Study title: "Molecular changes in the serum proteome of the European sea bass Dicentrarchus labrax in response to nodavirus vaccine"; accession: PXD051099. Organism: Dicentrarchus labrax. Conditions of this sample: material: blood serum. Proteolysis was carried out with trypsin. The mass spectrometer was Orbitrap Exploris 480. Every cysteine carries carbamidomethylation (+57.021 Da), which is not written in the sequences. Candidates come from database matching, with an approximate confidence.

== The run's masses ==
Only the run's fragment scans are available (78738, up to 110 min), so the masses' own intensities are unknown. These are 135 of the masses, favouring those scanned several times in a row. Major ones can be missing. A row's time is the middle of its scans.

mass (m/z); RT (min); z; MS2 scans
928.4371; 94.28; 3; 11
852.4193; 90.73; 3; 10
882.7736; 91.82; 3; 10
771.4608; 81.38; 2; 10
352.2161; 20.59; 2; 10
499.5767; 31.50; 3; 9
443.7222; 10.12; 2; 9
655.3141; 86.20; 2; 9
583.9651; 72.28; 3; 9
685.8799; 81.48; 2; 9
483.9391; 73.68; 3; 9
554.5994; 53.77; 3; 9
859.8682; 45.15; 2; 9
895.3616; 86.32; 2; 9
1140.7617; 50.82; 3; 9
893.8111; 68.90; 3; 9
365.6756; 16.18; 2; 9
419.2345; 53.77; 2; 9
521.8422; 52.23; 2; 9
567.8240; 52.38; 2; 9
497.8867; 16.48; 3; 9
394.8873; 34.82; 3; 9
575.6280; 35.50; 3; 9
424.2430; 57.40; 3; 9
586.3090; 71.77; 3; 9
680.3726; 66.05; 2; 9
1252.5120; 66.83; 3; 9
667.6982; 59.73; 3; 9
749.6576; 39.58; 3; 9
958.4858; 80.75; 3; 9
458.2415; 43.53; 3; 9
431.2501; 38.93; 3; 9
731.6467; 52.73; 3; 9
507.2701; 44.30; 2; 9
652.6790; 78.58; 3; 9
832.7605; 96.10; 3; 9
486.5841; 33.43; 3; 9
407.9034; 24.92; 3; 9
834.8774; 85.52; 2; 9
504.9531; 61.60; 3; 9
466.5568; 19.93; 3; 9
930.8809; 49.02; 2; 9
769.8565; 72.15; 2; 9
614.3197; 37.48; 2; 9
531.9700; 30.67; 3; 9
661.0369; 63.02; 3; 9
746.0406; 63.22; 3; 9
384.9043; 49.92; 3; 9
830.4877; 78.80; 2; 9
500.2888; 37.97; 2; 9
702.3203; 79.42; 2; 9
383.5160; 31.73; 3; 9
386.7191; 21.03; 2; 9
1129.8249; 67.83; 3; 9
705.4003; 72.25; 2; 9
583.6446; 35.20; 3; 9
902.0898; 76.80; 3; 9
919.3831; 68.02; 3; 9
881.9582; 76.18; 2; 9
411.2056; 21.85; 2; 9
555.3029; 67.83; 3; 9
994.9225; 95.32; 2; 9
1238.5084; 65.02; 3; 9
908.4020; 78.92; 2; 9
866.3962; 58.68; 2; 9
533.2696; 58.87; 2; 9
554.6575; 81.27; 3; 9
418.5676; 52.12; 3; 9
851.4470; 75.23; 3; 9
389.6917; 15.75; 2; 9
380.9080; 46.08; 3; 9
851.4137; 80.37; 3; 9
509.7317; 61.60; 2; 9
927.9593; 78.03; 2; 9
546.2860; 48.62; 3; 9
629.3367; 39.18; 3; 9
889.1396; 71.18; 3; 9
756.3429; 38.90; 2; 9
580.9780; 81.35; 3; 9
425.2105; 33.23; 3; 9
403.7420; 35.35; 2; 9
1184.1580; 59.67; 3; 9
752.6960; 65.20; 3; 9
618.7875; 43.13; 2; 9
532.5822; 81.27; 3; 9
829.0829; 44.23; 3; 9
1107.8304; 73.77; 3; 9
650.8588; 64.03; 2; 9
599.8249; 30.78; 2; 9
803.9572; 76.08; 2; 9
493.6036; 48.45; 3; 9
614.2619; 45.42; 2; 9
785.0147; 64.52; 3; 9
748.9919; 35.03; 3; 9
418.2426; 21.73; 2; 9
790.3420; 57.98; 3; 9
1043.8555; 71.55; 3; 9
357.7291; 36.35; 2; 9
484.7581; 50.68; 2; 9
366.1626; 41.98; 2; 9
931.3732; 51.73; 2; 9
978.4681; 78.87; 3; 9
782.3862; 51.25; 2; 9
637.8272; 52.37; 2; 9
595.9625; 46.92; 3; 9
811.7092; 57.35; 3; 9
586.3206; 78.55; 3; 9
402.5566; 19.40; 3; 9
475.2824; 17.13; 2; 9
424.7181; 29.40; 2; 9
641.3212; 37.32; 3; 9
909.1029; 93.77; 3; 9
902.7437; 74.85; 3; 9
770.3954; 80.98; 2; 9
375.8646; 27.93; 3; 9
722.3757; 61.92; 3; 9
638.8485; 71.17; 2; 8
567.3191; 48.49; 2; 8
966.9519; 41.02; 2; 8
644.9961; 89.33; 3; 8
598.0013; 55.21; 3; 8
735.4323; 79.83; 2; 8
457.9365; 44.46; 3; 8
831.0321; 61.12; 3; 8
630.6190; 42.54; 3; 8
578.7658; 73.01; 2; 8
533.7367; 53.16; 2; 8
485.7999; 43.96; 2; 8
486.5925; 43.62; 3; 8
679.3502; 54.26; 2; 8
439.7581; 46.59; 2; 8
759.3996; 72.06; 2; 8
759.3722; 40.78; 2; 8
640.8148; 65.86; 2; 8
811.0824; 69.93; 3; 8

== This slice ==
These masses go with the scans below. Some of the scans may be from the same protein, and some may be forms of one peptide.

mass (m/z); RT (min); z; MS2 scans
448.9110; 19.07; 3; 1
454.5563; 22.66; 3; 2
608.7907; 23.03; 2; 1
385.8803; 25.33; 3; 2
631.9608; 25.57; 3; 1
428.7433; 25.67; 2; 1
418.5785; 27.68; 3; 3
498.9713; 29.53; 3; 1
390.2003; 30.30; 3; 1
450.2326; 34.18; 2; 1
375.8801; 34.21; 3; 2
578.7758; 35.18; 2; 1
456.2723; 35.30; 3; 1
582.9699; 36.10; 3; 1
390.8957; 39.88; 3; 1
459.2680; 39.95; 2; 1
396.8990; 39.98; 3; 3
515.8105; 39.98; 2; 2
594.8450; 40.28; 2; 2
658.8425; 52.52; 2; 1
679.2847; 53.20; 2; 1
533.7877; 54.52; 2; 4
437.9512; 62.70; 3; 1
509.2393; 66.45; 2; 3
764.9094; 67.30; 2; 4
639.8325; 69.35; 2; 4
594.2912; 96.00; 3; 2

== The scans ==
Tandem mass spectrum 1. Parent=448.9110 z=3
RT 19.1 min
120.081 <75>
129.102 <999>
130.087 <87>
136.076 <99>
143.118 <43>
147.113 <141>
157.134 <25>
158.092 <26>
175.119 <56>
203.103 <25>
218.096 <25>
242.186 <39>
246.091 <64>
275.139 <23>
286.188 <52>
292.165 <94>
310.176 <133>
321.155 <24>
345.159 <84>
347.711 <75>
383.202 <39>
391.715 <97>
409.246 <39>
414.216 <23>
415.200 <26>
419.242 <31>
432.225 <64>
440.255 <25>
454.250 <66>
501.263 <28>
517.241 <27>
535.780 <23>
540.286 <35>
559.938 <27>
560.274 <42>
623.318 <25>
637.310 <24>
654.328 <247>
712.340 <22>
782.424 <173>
Annotation:
y1-H2O	129.10
y1	147.11
Imm-Y	136.08
y1-NH3	130.09
Imm-F	120.08
b8²⁺	454.25
y5	623.32
y4-NH3²⁺	275.14
b9²⁺	535.78
Leading candidate: FLRAPHGQYQK
How sure: 90%
From: UPAR/Ly6 domain-containing protein (ly97.3, A0A8C4IQN3)
Apparently also in the isolation window: IKNMVYK [z=2] - b2 242.19, y2 310.18, y3 409.25, y4 540.29, y5 654.33, y6 782.42

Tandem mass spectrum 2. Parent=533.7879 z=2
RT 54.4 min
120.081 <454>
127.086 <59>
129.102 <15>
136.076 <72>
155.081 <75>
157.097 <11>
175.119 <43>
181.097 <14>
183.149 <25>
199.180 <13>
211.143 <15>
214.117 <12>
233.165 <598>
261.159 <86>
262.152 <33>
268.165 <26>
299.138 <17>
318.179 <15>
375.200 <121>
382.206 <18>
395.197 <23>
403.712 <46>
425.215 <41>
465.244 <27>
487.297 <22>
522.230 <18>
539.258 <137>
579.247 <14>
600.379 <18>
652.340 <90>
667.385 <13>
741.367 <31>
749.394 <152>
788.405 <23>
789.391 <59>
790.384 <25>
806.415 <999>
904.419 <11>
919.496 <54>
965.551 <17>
Annotation:
y7	806.42
a2	233.17
Imm-F	120.08
y6	749.39
y4	539.26
y6²⁺	375.20
y5	652.34
b2	261.16
int(GP)	155.08
Imm-Y	136.08
int(GP-CO)	127.09
y7-NH3	789.39
y8	919.50
y7²⁺	403.71
y1	175.12
y3	425.22
y2	262.15
int(IGP)	268.17
int(PL-CO)	183.15
y7-NH3²⁺	395.20
b7-NH3	788.41
int(GPLN)	382.21
y4-NH3	522.23
b3	318.18
int(PL)	211.14
Leading candidate: FIGPLNYSR
How sure: 99%
From: Lumican (A0A8C4ISM2)

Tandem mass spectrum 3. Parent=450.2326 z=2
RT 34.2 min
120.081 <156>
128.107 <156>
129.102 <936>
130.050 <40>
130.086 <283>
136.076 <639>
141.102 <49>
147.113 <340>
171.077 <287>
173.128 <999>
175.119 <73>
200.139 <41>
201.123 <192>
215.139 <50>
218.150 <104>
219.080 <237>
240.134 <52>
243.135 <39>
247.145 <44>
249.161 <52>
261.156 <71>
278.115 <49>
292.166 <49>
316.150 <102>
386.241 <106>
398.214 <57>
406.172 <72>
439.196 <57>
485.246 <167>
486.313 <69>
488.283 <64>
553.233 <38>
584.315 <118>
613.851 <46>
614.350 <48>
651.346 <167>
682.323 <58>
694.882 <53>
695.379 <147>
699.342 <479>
Annotation:
a2	173.13
y1-H2O	129.10
y6	699.34
y1	147.11
y1-NH3	130.09
b2	201.12
y4	485.25
y5	584.32
b3	316.15
y2	261.16
y3	398.21
int(DVSH)	439.20
Leading candidate: SLDVSHNK
How sure: 99%
From: Lumican (A0A8C4ISM2)

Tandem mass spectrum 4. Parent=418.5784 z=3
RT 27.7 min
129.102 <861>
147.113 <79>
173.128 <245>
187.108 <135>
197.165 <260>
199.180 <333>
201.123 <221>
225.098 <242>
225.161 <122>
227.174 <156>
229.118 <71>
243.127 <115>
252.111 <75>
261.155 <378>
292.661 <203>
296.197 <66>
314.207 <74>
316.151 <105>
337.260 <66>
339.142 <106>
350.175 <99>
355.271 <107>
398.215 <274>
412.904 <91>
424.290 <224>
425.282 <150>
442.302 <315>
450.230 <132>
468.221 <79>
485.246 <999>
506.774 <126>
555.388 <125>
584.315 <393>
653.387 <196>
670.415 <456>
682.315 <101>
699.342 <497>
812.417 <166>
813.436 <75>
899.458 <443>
Relative to scan 3, this peptide measures about 354.26 Da heavier. Shared peaks include that scan's y1, y2, y3, y4, y5 and y6. Shifted by that mass: scan 3's b2 to 555.39 (b5 here), b3 to 670.42 (b6 here).
Annotation:
y4	485.25
y1-H2O	129.10
y6	699.34
b6	670.42
y8	899.46
y5	584.32
y2	261.16
int(LL-CO)	199.18
b4	442.30
y3	398.22
int(LS-CO)	173.13
int(SH)	225.10
b4-H2O	424.29
int(LS)	201.12
y5²⁺	292.66
b6-NH3	653.39
int(LL)	227.17
int(VS)	187.11
y8²⁺	450.23
y9²⁺	506.77
b5	555.39
b2-NH3	225.16
y4²⁺	243.13
b3	355.27
int(SHN)	339.14
int(SLD)	316.15
y6-NH3	682.32
y6²⁺	350.18
precursor-NH3³⁺	412.90
y4-NH3	468.22
y1	147.11
int(HN)	252.11
int(LLS)	314.21
int(LD)	229.12
int(LLS-H2O)	296.20
b3-H2O	337.26
Leading candidate: KLLSLDVSHNK
How sure: 99%
From: Lumican (A0A8C4ISM2)

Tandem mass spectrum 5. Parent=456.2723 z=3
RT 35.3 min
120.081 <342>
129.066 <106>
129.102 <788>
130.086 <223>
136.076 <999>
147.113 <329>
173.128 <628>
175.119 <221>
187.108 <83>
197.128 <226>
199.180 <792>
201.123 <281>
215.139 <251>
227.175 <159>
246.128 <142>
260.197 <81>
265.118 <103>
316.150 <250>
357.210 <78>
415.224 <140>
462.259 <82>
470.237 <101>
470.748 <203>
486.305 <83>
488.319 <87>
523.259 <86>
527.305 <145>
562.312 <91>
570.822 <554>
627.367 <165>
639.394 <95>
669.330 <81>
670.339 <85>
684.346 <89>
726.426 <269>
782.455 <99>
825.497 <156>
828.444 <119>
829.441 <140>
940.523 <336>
Annotation:
a2	199.18
y1-H2O	129.10
y10²⁺	570.82
y8	940.52
y1	147.11
y6	726.43
int(SLD)	316.15
y1-NH3	130.09
y11²⁺	627.37
b2	227.18
y7	825.50
y9²⁺	527.31
y5	639.39
y10-NH3²⁺	562.31
y2	260.20
Leading candidate: LLSLDVSHNKLK
How sure: 99%
From: Lumican (A0A8C4ISM2)

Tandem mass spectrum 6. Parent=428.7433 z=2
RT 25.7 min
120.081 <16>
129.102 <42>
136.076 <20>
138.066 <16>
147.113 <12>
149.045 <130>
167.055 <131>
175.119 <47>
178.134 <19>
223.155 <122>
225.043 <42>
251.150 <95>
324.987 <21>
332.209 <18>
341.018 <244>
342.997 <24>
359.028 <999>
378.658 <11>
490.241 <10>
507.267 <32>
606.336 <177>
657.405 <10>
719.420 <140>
Annotation:
y5	606.34
y6	719.42
a2	223.16
b2	251.15
y1	175.12
y4	507.27
b3-H2O	332.21
Imm-F	120.08
y4-NH3	490.24
Leading candidate: HLVNFAR
How sure: 99%
From: Carboxylic ester hydrolase (si:ch211-71n6.4, A0A8C4HAL4)

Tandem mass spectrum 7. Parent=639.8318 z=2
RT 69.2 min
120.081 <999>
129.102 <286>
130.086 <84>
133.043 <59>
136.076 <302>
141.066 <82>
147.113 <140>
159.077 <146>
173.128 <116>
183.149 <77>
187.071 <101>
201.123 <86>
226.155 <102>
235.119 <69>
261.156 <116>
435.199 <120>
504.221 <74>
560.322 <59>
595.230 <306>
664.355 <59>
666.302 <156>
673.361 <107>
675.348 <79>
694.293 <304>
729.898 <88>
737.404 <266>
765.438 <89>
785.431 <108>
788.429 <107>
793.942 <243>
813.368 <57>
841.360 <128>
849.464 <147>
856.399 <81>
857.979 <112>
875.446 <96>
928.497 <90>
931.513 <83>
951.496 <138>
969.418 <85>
Annotation: none
Leading candidate: not identified

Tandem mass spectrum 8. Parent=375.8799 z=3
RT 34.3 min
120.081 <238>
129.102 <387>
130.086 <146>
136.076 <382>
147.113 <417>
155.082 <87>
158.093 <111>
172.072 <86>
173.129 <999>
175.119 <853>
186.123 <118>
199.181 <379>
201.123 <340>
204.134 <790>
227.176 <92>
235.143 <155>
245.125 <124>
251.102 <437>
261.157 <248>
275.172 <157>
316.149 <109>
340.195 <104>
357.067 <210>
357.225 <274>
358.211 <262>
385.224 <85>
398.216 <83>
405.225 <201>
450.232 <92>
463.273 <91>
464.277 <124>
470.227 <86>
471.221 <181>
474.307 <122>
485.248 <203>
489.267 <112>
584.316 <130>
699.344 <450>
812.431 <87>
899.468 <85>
Compared with scan 4, the neutral mass is about 128.10 Da lighter. Shared peaks include scan 4's y1, y2, y3, y4, y5, y6, y8 and y8²⁺. Shifted by that mass: scan 4's b3 to 227.18 (b2 here).
Annotation:
y6	699.34
y1	147.11
y1-H2O	129.10
a2	199.18
y2	261.16
y4	485.25
y1-NH3	130.09
y5	584.32
int(SLD)	316.15
b2	227.18
y8²⁺	450.23
y7	812.43
y8	899.47
y3	398.22
Leading candidate: LLSLDVSHNK
How sure: 99%
From: Lumican (A0A8C4ISM2)

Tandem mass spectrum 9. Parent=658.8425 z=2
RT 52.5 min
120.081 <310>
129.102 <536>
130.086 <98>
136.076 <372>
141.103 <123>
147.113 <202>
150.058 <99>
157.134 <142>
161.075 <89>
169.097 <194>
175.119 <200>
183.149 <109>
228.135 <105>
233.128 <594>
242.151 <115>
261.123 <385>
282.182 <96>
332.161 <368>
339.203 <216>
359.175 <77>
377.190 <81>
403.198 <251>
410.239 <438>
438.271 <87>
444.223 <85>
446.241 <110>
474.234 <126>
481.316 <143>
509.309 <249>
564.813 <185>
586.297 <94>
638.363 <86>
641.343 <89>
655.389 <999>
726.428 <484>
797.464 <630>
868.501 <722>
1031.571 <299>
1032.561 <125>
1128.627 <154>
Annotation:
y6	655.39
y9	868.50
y8	797.46
int(PY-CO)	233.13
y7	726.43
int(PY)	261.12
Imm-Y	136.08
int(PYA)	332.16
y10	1031.57
int(PYAA)	403.20
int(AAPV)	339.20
y1	175.12
int(AP)	169.10
y11²⁺	564.81
y11	1128.63
int(PYAAA)	474.23
int(AP-CO)	141.10
int(NL)	228.14
a2	161.08
y6-NH3	638.36
Leading candidate: GMPYAAAPVGNLR
How sure: 99%
From: Carboxylic ester hydrolase (si:ch211-71n6.4, A0A8C4HAL4)

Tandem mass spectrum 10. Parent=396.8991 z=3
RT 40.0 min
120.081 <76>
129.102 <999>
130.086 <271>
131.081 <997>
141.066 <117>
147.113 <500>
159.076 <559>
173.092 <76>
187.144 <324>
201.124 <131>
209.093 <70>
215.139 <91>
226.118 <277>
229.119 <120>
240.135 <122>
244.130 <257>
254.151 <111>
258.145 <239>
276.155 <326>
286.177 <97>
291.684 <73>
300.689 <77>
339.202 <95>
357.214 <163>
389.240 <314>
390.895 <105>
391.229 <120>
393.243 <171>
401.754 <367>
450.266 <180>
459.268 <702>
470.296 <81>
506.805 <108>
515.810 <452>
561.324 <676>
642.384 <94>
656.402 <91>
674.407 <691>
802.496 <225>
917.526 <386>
Annotation:
y1-H2O	129.10
a2	131.08
y8²⁺	459.27
y6	674.41
y5	561.32
b2	159.08
y1	147.11
y9²⁺	515.81
y8	917.53
y7²⁺	401.75
y2	276.16
int(TI-CO)	187.14
y3	389.24
y1-NH3	130.09
int(DK)	244.13
b5²⁺	258.15
y7	802.50
y8-H2O²⁺	450.27
y7-NH3²⁺	393.24
int(IDK)	357.21
int(ID-CO)	201.12
precursor-H2O³⁺ M+1	391.23
int(ID)	229.12
b2-H2O	141.07
b3-H2O	254.15
y9-H2O²⁺	506.81
precursor-H2O³⁺	390.90
int(LTA)	286.18
int(TI)	215.14
y6-H2O	656.40
int(IDKL)	470.30
int(TA)	173.09
Leading candidate: GTIDKLTALEK
How sure: 99%
From: Lumican (A0A8C4ISM2)

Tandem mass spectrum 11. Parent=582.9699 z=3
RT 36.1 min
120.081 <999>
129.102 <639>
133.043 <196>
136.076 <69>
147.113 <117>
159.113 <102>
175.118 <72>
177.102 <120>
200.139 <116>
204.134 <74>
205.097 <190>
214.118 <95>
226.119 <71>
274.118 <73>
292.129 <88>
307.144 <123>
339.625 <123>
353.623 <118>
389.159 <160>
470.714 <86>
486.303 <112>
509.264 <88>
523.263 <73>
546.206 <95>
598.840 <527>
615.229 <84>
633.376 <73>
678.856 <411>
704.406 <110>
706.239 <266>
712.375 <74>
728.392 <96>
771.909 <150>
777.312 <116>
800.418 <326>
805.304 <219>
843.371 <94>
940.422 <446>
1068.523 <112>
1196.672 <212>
Annotation:
Imm-F	120.08
y1-H2O	129.10
y11²⁺	598.84
y12²⁺	678.86
y15²⁺	800.42
y11	1196.67
Imm-C(cam)	133.04
b2	205.10
y14²⁺	771.91
a2	177.10
y1	147.11
y13²⁺	728.39
b3	292.13
y2	204.13
b3-H2O	274.12
int(PQ)	226.12
Leading candidate: FGSVCPQVRPLQSSGK
How sure: 90%
From: Carboxylic ester hydrolase (si:ch211-71n6.4, A0A8C4HAL4)

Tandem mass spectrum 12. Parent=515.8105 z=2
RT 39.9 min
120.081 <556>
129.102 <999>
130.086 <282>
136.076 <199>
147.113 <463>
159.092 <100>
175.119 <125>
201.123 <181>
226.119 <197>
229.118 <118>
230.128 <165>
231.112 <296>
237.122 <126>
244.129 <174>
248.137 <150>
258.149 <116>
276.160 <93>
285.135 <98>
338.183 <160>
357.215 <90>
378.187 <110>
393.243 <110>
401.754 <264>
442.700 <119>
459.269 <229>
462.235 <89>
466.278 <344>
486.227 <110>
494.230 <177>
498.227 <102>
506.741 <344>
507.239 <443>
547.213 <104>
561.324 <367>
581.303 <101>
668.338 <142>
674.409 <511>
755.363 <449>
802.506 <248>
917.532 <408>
Compared with scan 10, the neutral mass is about 158.07 Da lighter. Shared peaks include that scan's y1, y2, y5, y6, y7, y7²⁺, y8 and y8²⁺.
Annotation:
y1-H2O	129.10
y6	674.41
y1	147.11
y8	917.53
y5	561.32
y1-NH3	130.09
y7²⁺	401.75
y7	802.51
y8²⁺	459.27
a2	201.12
b2	229.12
y2-H2O	258.15
y7-NH3²⁺	393.24
y2	276.16
b3	357.22
Leading candidate: IDKLTALEK
How sure: 99%
From: Lumican (A0A8C4ISM2)

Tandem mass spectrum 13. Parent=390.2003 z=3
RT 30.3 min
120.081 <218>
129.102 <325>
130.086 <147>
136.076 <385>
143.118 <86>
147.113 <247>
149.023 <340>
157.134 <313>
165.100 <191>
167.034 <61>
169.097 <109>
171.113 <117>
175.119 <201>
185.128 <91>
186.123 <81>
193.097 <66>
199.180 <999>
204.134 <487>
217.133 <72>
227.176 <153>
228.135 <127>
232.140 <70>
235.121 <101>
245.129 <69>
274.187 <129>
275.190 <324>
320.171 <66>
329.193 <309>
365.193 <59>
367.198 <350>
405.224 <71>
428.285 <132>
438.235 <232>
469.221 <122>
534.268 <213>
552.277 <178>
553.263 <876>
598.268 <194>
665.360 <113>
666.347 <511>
Annotation:
y3	329.19
Imm-F	120.08
y1	175.12
y3²⁺	165.10
b2	228.14
y2	232.14
b3	365.19
Leading candidate: NIHVFGGDPGR
How sure: 90%
From: Carboxylic ester hydrolase (si:ch211-71n6.4, A0A8C4HAL4)

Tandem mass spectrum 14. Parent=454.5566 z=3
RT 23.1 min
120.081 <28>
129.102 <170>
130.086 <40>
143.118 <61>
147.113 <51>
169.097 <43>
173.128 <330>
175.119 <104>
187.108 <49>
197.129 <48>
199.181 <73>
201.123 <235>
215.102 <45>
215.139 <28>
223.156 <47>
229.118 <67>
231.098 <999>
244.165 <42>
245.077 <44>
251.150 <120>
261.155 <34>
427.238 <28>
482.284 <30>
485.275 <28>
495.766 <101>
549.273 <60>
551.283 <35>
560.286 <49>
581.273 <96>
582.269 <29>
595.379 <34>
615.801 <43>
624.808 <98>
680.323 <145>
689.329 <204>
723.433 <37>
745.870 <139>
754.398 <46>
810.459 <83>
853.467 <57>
Annotation:
a2	173.13
b2	201.12
y1-H2O	129.10
y9²⁺	581.27
y9-CH4SO²⁺	549.27
y7-CH4SO	853.47
y1	147.11
y1-NH3	130.09
y2	261.16
Leading candidate: SLDELKM[+15.9949]MHNK
How sure: 45%
Other candidates: SLDELKMM[+15.9949]HNK [45%]
The fragments leave the site open.
From: Lumican (A0A8C4ISM2)

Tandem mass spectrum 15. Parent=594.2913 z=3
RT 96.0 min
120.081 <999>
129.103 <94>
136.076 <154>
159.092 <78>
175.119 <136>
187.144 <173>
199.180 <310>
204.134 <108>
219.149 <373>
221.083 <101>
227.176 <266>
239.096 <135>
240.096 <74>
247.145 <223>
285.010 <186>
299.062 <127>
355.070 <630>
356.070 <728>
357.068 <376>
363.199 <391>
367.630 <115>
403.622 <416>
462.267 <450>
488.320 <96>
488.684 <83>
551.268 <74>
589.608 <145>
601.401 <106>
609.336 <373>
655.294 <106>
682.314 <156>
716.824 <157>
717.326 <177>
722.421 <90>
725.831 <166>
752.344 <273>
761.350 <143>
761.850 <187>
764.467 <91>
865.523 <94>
Annotation: none
Leading candidate: unassigned

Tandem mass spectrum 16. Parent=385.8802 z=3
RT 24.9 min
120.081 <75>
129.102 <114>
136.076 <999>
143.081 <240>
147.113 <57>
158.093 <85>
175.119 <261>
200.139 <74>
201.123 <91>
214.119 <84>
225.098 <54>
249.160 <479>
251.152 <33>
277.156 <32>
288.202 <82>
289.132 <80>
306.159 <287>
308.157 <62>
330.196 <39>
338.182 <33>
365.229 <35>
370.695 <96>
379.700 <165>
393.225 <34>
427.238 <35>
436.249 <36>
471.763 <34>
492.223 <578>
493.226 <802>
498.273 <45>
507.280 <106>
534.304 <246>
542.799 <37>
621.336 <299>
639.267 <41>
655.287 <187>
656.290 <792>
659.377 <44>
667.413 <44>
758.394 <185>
Annotation:
Imm-Y	136.08
y5	621.34
y1	175.12
y4	534.30
b2	143.08
y6	758.39
y6²⁺	379.70
y9²⁺	507.28
y6-H2O²⁺	370.70
y1-NH3	158.09
b3	214.12
int(HS)	225.10
y9-H2O²⁺	498.27
y10²⁺	542.80
y7-H2O²⁺	427.24
int(AALH)	393.23
y8²⁺	471.76
int(LH)	251.15
y2	338.18
Leading candidate: AAAALHSPVYR
How sure: 99%
From: Carboxylic ester hydrolase (si:ch211-71n6.4, A0A8C4HAL4)

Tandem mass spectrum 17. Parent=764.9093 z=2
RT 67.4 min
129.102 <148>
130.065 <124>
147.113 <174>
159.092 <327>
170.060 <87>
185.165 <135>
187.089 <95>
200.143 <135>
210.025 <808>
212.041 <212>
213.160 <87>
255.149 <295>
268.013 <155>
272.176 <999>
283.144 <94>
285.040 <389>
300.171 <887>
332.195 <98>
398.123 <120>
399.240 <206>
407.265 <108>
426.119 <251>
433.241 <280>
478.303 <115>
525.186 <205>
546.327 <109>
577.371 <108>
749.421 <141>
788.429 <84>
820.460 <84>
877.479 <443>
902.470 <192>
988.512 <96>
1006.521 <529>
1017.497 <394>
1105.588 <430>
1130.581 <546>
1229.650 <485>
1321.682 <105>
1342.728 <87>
Annotation:
a2	272.18
b2	300.17
y10	1130.58
y11	1229.65
y9	1017.50
Imm-W	159.09
y4	433.24
b3	399.24
y8	902.47
y1	147.11
y1-H2O	129.10
int(LV-CO)	185.17
y5	546.33
y3	332.20
y12	1342.73
int(LV)	213.16
y7	788.43
Leading candidate: WLVLDNNQITNAK
How sure: 99%
From: Lumican (A0A8C4ISM2)

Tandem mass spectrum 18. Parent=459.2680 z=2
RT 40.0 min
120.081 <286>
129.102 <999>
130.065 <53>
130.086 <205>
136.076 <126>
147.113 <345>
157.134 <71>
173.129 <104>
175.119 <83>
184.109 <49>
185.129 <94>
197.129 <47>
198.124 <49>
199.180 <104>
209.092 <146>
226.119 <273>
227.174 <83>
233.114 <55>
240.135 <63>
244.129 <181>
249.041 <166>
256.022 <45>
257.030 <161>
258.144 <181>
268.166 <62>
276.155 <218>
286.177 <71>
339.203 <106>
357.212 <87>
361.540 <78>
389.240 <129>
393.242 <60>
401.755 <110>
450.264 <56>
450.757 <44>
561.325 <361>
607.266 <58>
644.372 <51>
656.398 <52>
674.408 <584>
Against scan 12, this peptide measures about 113.09 Da lighter. Recurring here: scan 12's y1, y2, y5, y6 and y7²⁺. Shifted by that mass: that scan's b3 to 244.13 (b2 here).
Annotation:
y1-H2O	129.10
y6	674.41
y5	561.33
y1	147.11
b2-H2O	226.12
y2	276.16
y1-NH3	130.09
b2	244.13
y2-H2O	258.14
y3	389.24
y7²⁺	401.76
b3-H2O	339.20
int(AL)	185.13
b3	357.21
int(AL-CO)	157.13
int(LTA)	286.18
int(LTA-H2O)	268.17
y7-NH3²⁺	393.24
precursor-H2O²⁺	450.26
y6-H2O	656.40
precursor-NH3²⁺	450.76
Leading candidate: DKLTALEK
How sure: 99%
From: Lumican (A0A8C4ISM2)

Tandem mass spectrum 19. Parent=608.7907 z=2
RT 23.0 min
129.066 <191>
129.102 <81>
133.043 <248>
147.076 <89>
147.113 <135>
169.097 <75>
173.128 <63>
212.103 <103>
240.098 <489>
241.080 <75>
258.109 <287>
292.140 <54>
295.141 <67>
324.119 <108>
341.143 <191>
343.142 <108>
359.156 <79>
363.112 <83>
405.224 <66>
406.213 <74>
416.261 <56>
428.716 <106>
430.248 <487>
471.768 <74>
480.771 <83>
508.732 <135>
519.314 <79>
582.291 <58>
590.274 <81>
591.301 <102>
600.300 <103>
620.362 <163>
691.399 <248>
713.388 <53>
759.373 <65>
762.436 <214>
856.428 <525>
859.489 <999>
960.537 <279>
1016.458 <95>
Annotation:
y8	856.43
Imm-C(cam)	133.04
y9²⁺	508.73
b3-H2O	343.14
y8²⁺	428.72
y9	1016.46
y7	759.37
a2	173.13
y4	416.26
Leading candidate: VTCPNNDLAGR
How sure: 90%
From: Carboxylic ester hydrolase (si:ch211-71n6.4, A0A8C4HAL4)

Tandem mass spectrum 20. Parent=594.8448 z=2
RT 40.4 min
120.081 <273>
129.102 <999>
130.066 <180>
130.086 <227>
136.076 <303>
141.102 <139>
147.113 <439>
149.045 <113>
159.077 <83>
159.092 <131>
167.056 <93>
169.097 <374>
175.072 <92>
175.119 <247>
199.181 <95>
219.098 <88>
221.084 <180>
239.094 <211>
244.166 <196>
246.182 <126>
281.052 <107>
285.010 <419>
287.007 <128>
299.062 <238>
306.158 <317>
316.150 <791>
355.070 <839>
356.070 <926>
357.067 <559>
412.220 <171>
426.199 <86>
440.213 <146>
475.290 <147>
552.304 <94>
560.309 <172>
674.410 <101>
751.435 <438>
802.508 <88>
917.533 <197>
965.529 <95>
Same neutral mass as scan 10, at another charge and at about the same time. Recurring here: scan 10's b2, y1, y6, y7 and y8.
Annotation:
y1-H2O	129.10
y1	147.11
y1-NH3	130.09
y8	917.53
a3	244.17
y6	674.41
y7	802.51
b2	159.08
Leading candidate: GTIDKLTALEK
How sure: 90%
From: Lumican (A0A8C4ISM2)

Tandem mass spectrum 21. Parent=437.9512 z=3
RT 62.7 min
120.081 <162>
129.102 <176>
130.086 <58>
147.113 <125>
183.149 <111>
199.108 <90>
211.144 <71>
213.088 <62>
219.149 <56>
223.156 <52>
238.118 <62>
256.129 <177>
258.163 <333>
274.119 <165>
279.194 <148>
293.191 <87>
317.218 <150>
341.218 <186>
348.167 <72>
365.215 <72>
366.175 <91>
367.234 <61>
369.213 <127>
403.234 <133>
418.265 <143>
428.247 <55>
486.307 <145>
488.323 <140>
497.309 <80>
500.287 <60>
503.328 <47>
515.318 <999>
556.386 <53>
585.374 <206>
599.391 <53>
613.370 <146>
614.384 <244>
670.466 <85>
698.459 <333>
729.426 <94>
Annotation:
y5	515.32
y5²⁺	258.16
b6	698.46
y6	614.38
b5	585.37
b6-NH3²⁺	341.22
int(PTG)	256.13
y1-H2O	129.10
Imm-F	120.08
y3	317.22
y4	418.27
b4	488.32
int(PTGI)	369.21
y1	147.11
int(PI-CO)	183.15
int(PT)	199.11
b5²⁺	293.19
a6	670.47
y5-H2O	497.31
int(PI)	211.14
int(PTG-H2O)	238.12
y1-NH3	130.09
Leading candidate: LKFVPIVPTGIK
How sure: 99%
From: Lumican (A0A8C4ISM2)

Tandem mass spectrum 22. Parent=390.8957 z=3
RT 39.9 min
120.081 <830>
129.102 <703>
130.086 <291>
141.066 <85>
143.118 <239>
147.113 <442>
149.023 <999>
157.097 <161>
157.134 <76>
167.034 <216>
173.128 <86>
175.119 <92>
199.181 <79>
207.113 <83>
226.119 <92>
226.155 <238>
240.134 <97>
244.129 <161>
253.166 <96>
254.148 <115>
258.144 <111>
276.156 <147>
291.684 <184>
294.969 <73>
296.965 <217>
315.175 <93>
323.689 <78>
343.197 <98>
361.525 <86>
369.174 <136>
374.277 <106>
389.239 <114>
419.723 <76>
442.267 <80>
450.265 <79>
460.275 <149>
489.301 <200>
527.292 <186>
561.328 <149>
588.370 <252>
Compared with scan 10, this peptide measures about 18.01 Da lighter. Recurring here: scan 10's y1, y2, y3 and y5. Shifted by that mass, divided by the ion's charge: that scan's y8²⁺ to 450.27.
Annotation:
y1-H2O	129.10
y1	147.11
y1-NH3	130.09
y5	561.33
y4	460.28
y2	276.16
b4	369.17
b3-H2O	254.15
y3	389.24
y2-H2O	258.14
b5-H2O²⁺	240.13
b2-H2O	141.07
y4-H2O	442.27
y8²⁺	450.27
Leading candidate: GTID[-18.0106]KLTALEK
How sure: 70%
Other candidates: GT[-18.0106]IDKLTALEK [15%]
The fragments leave the site open.
From: Lumican (A0A8C4ISM2)

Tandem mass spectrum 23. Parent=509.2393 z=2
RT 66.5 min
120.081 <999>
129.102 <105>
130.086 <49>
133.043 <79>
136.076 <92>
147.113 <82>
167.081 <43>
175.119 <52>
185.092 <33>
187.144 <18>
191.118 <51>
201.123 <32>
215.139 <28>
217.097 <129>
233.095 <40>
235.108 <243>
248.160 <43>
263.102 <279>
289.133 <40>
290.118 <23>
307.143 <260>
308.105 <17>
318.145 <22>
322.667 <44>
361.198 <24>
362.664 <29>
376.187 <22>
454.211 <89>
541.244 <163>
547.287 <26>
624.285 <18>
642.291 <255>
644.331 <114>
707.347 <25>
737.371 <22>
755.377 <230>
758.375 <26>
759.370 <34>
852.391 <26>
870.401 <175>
Annotation:
Imm-F	120.08
b2	263.10
y2	307.14
y5	642.29
a2	235.11
y6	755.38
y7	870.40
y4	541.24
y1-H2O	129.10
y3	454.21
y1	147.11
Imm-C(cam)	133.04
y1-NH3	130.09
y2-H2O	289.13
int(LT)	215.14
y7-H2O	852.39
y2-NH3	290.12
y6-H2O	737.37
b3	376.19
int(LT-CO)	187.14
y5-H2O	624.29
int(FC)	308.11
Leading candidate: FDLTSFCK
How sure: 99%
From: Lumican (A0A8C4ISM2)

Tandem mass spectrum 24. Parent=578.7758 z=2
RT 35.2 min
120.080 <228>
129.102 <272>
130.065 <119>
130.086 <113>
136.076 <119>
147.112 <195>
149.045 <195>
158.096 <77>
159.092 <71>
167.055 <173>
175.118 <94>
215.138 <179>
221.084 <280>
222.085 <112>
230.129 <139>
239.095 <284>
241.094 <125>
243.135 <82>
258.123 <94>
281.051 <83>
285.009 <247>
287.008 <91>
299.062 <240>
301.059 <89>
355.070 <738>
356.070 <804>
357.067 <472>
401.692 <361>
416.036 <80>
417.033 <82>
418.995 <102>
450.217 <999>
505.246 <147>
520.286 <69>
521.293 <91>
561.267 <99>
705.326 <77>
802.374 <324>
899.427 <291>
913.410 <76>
Annotation:
y8²⁺	450.22
y7²⁺	401.69
y7	802.37
y8	899.43
y1-H2O	129.10
y1	147.11
y4	505.25
a2	230.13
y1-NH3	130.09
b2	258.12
y6	705.33
Imm-W	159.09
Leading candidate: WAPPAEPTCK
How sure: 99%
From: Carboxylic ester hydrolase (si:ch211-71n6.4, A0A8C4HAL4)

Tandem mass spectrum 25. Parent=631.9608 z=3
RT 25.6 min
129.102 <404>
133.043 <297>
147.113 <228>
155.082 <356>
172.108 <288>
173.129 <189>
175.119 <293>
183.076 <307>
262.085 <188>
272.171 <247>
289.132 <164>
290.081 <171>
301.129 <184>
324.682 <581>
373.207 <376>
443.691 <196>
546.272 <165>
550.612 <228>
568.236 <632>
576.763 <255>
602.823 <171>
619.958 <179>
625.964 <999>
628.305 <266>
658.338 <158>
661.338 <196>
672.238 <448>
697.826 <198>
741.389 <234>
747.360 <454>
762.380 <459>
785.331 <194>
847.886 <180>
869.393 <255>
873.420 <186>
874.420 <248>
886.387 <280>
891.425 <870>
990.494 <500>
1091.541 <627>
Annotation:
precursor-H2O³⁺	625.96
y7	891.43
y9	1091.54
y8	990.49
y6	762.38
y12²⁺	747.36
b7-H2O	672.24
y1-H2O	129.10
y3	373.21
b2-NH3	183.08
Imm-C(cam)	133.04
a2	172.11
b9-H2O	886.39
y16-H2O²⁺	874.42
y1	147.11
y5	661.34
b8-H2O	785.33
int(TC)	262.09
y7-H2O	873.42
y15²⁺	847.89
int(CE)	290.08
y10²⁺	602.82
y9²⁺	546.27
int(CK)	289.13
y11-H2O²⁺	658.34
Leading candidate: QAGGSCELTVETCKPEK
How sure: 99%
From: UPAR/Ly6 domain-containing protein (ly97.3, A0A8C4IQN3)

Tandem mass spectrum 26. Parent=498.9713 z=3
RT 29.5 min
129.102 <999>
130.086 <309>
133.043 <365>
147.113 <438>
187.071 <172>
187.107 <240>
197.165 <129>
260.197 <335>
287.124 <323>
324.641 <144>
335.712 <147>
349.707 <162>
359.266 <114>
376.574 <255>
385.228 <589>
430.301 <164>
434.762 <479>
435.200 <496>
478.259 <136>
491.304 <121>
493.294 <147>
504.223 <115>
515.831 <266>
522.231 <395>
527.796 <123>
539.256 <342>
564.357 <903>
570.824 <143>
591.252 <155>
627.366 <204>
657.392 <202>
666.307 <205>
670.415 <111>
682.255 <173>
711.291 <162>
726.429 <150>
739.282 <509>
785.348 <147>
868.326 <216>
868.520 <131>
Compared with scan 5, this peptide measures about 128.10 Da heavier. Recurring here: that scan's y1, y2, y6, y10²⁺ and y11²⁺.
Annotation:
y1-H2O	129.10
y1	147.11
y2	260.20
y1-NH3	130.09
y11²⁺	627.37
y6	726.43
precursor-NH3³⁺	493.29
b6²⁺	335.71
y10²⁺	570.82
b6	670.42
Leading candidate: KLLSLDVSHNKLK
How sure: 99%
From: Lumican (A0A8C4ISM2)

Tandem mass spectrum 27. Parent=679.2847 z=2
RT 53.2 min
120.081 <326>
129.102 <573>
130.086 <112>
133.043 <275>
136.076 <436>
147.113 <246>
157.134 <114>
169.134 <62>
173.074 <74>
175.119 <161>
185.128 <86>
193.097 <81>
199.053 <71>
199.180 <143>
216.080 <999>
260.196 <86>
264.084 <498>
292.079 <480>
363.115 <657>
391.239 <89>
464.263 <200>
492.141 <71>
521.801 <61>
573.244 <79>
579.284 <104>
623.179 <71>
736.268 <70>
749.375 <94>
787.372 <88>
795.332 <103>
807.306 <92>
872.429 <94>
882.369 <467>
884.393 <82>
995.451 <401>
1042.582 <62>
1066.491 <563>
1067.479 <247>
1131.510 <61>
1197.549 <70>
Annotation:
b3	363.12
y1-H2O	129.10
y9	1066.49
a2	264.08
b2	292.08
y7	882.37
y8	995.45
a1	133.04
y1	147.11
int(AL-CO)	157.13
y1-NH3	130.09
y6	795.33
y3	391.24
int(AL)	185.13
y2	260.20
int(SDCE)	492.14
Leading candidate: CMALSDCEMLK
How sure: 99%
From: UPAR/Ly6 domain-containing protein (ly97.3, A0A8C4IQN3)

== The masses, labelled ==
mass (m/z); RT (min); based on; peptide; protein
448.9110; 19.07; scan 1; FLRAPHGQYQK; ly97.3
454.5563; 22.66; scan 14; SLDELKM[+15.9949]MHNK (site uncertain); Lumican (A0A8C4ISM2)
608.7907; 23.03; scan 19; VTCPNNDLAGR; si:ch211-71n6.4
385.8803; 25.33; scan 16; AAAALHSPVYR; si:ch211-71n6.4
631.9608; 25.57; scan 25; QAGGSCELTVETCKPEK; ly97.3
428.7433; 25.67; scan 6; HLVNFAR; si:ch211-71n6.4
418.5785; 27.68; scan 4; KLLSLDVSHNK; Lumican (A0A8C4ISM2)
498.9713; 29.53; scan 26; KLLSLDVSHNKLK; Lumican (A0A8C4ISM2)
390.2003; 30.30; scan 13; NIHVFGGDPGR; si:ch211-71n6.4
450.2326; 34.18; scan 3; SLDVSHNK; Lumican (A0A8C4ISM2)
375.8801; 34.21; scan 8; LLSLDVSHNK; Lumican (A0A8C4ISM2)
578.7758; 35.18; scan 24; WAPPAEPTCK; si:ch211-71n6.4
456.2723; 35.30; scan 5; LLSLDVSHNKLK; Lumican (A0A8C4ISM2)
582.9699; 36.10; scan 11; FGSVCPQVRPLQSSGK; si:ch211-71n6.4
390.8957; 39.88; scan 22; GTID[-18.0106]KLTALEK (site uncertain); Lumican (A0A8C4ISM2)
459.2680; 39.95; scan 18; DKLTALEK; Lumican (A0A8C4ISM2)
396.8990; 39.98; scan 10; GTIDKLTALEK; Lumican (A0A8C4ISM2)
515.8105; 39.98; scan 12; IDKLTALEK; Lumican (A0A8C4ISM2)
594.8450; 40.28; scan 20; GTIDKLTALEK; Lumican (A0A8C4ISM2)
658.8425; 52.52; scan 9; GMPYAAAPVGNLR; si:ch211-71n6.4
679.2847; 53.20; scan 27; CMALSDCEMLK; ly97.3
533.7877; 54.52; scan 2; FIGPLNYSR; Lumican (A0A8C4ISM2)
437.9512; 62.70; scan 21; LKFVPIVPTGIK; Lumican (A0A8C4ISM2)
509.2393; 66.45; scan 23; FDLTSFCK; Lumican (A0A8C4ISM2)
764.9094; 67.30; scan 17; WLVLDNNQITNAK; Lumican (A0A8C4ISM2)
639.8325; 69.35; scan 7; unknown; -
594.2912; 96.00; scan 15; unknown; -

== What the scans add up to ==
- Scans 1, 25 and 27: 3 peptides of UPAR/Ly6 domain-containing protein (ly97.3, A0A8C4IQN3). These scans cover residues 29-45 and 53-74 of its 94 residues.
- Scans 2, 3, 4, 5, 8, 10, 12, 14, 17, 18, 20, 21, 22, 23 and 26: 13 peptides of Lumican (A0A8C4ISM2). These scans cover residues 59-70, 96-108, 112-122, 140-150, 189-201 and 293-309 of its 342 residues.
- Scans 6, 9, 11, 13, 16, 19 and 24: 7 peptides of Carboxylic ester hydrolase (si:ch211-71n6.4, A0A8C4HAL4). These scans cover residues 97-119, 128-143, 246-256, 460-481 and 541-547 of its 595 residues.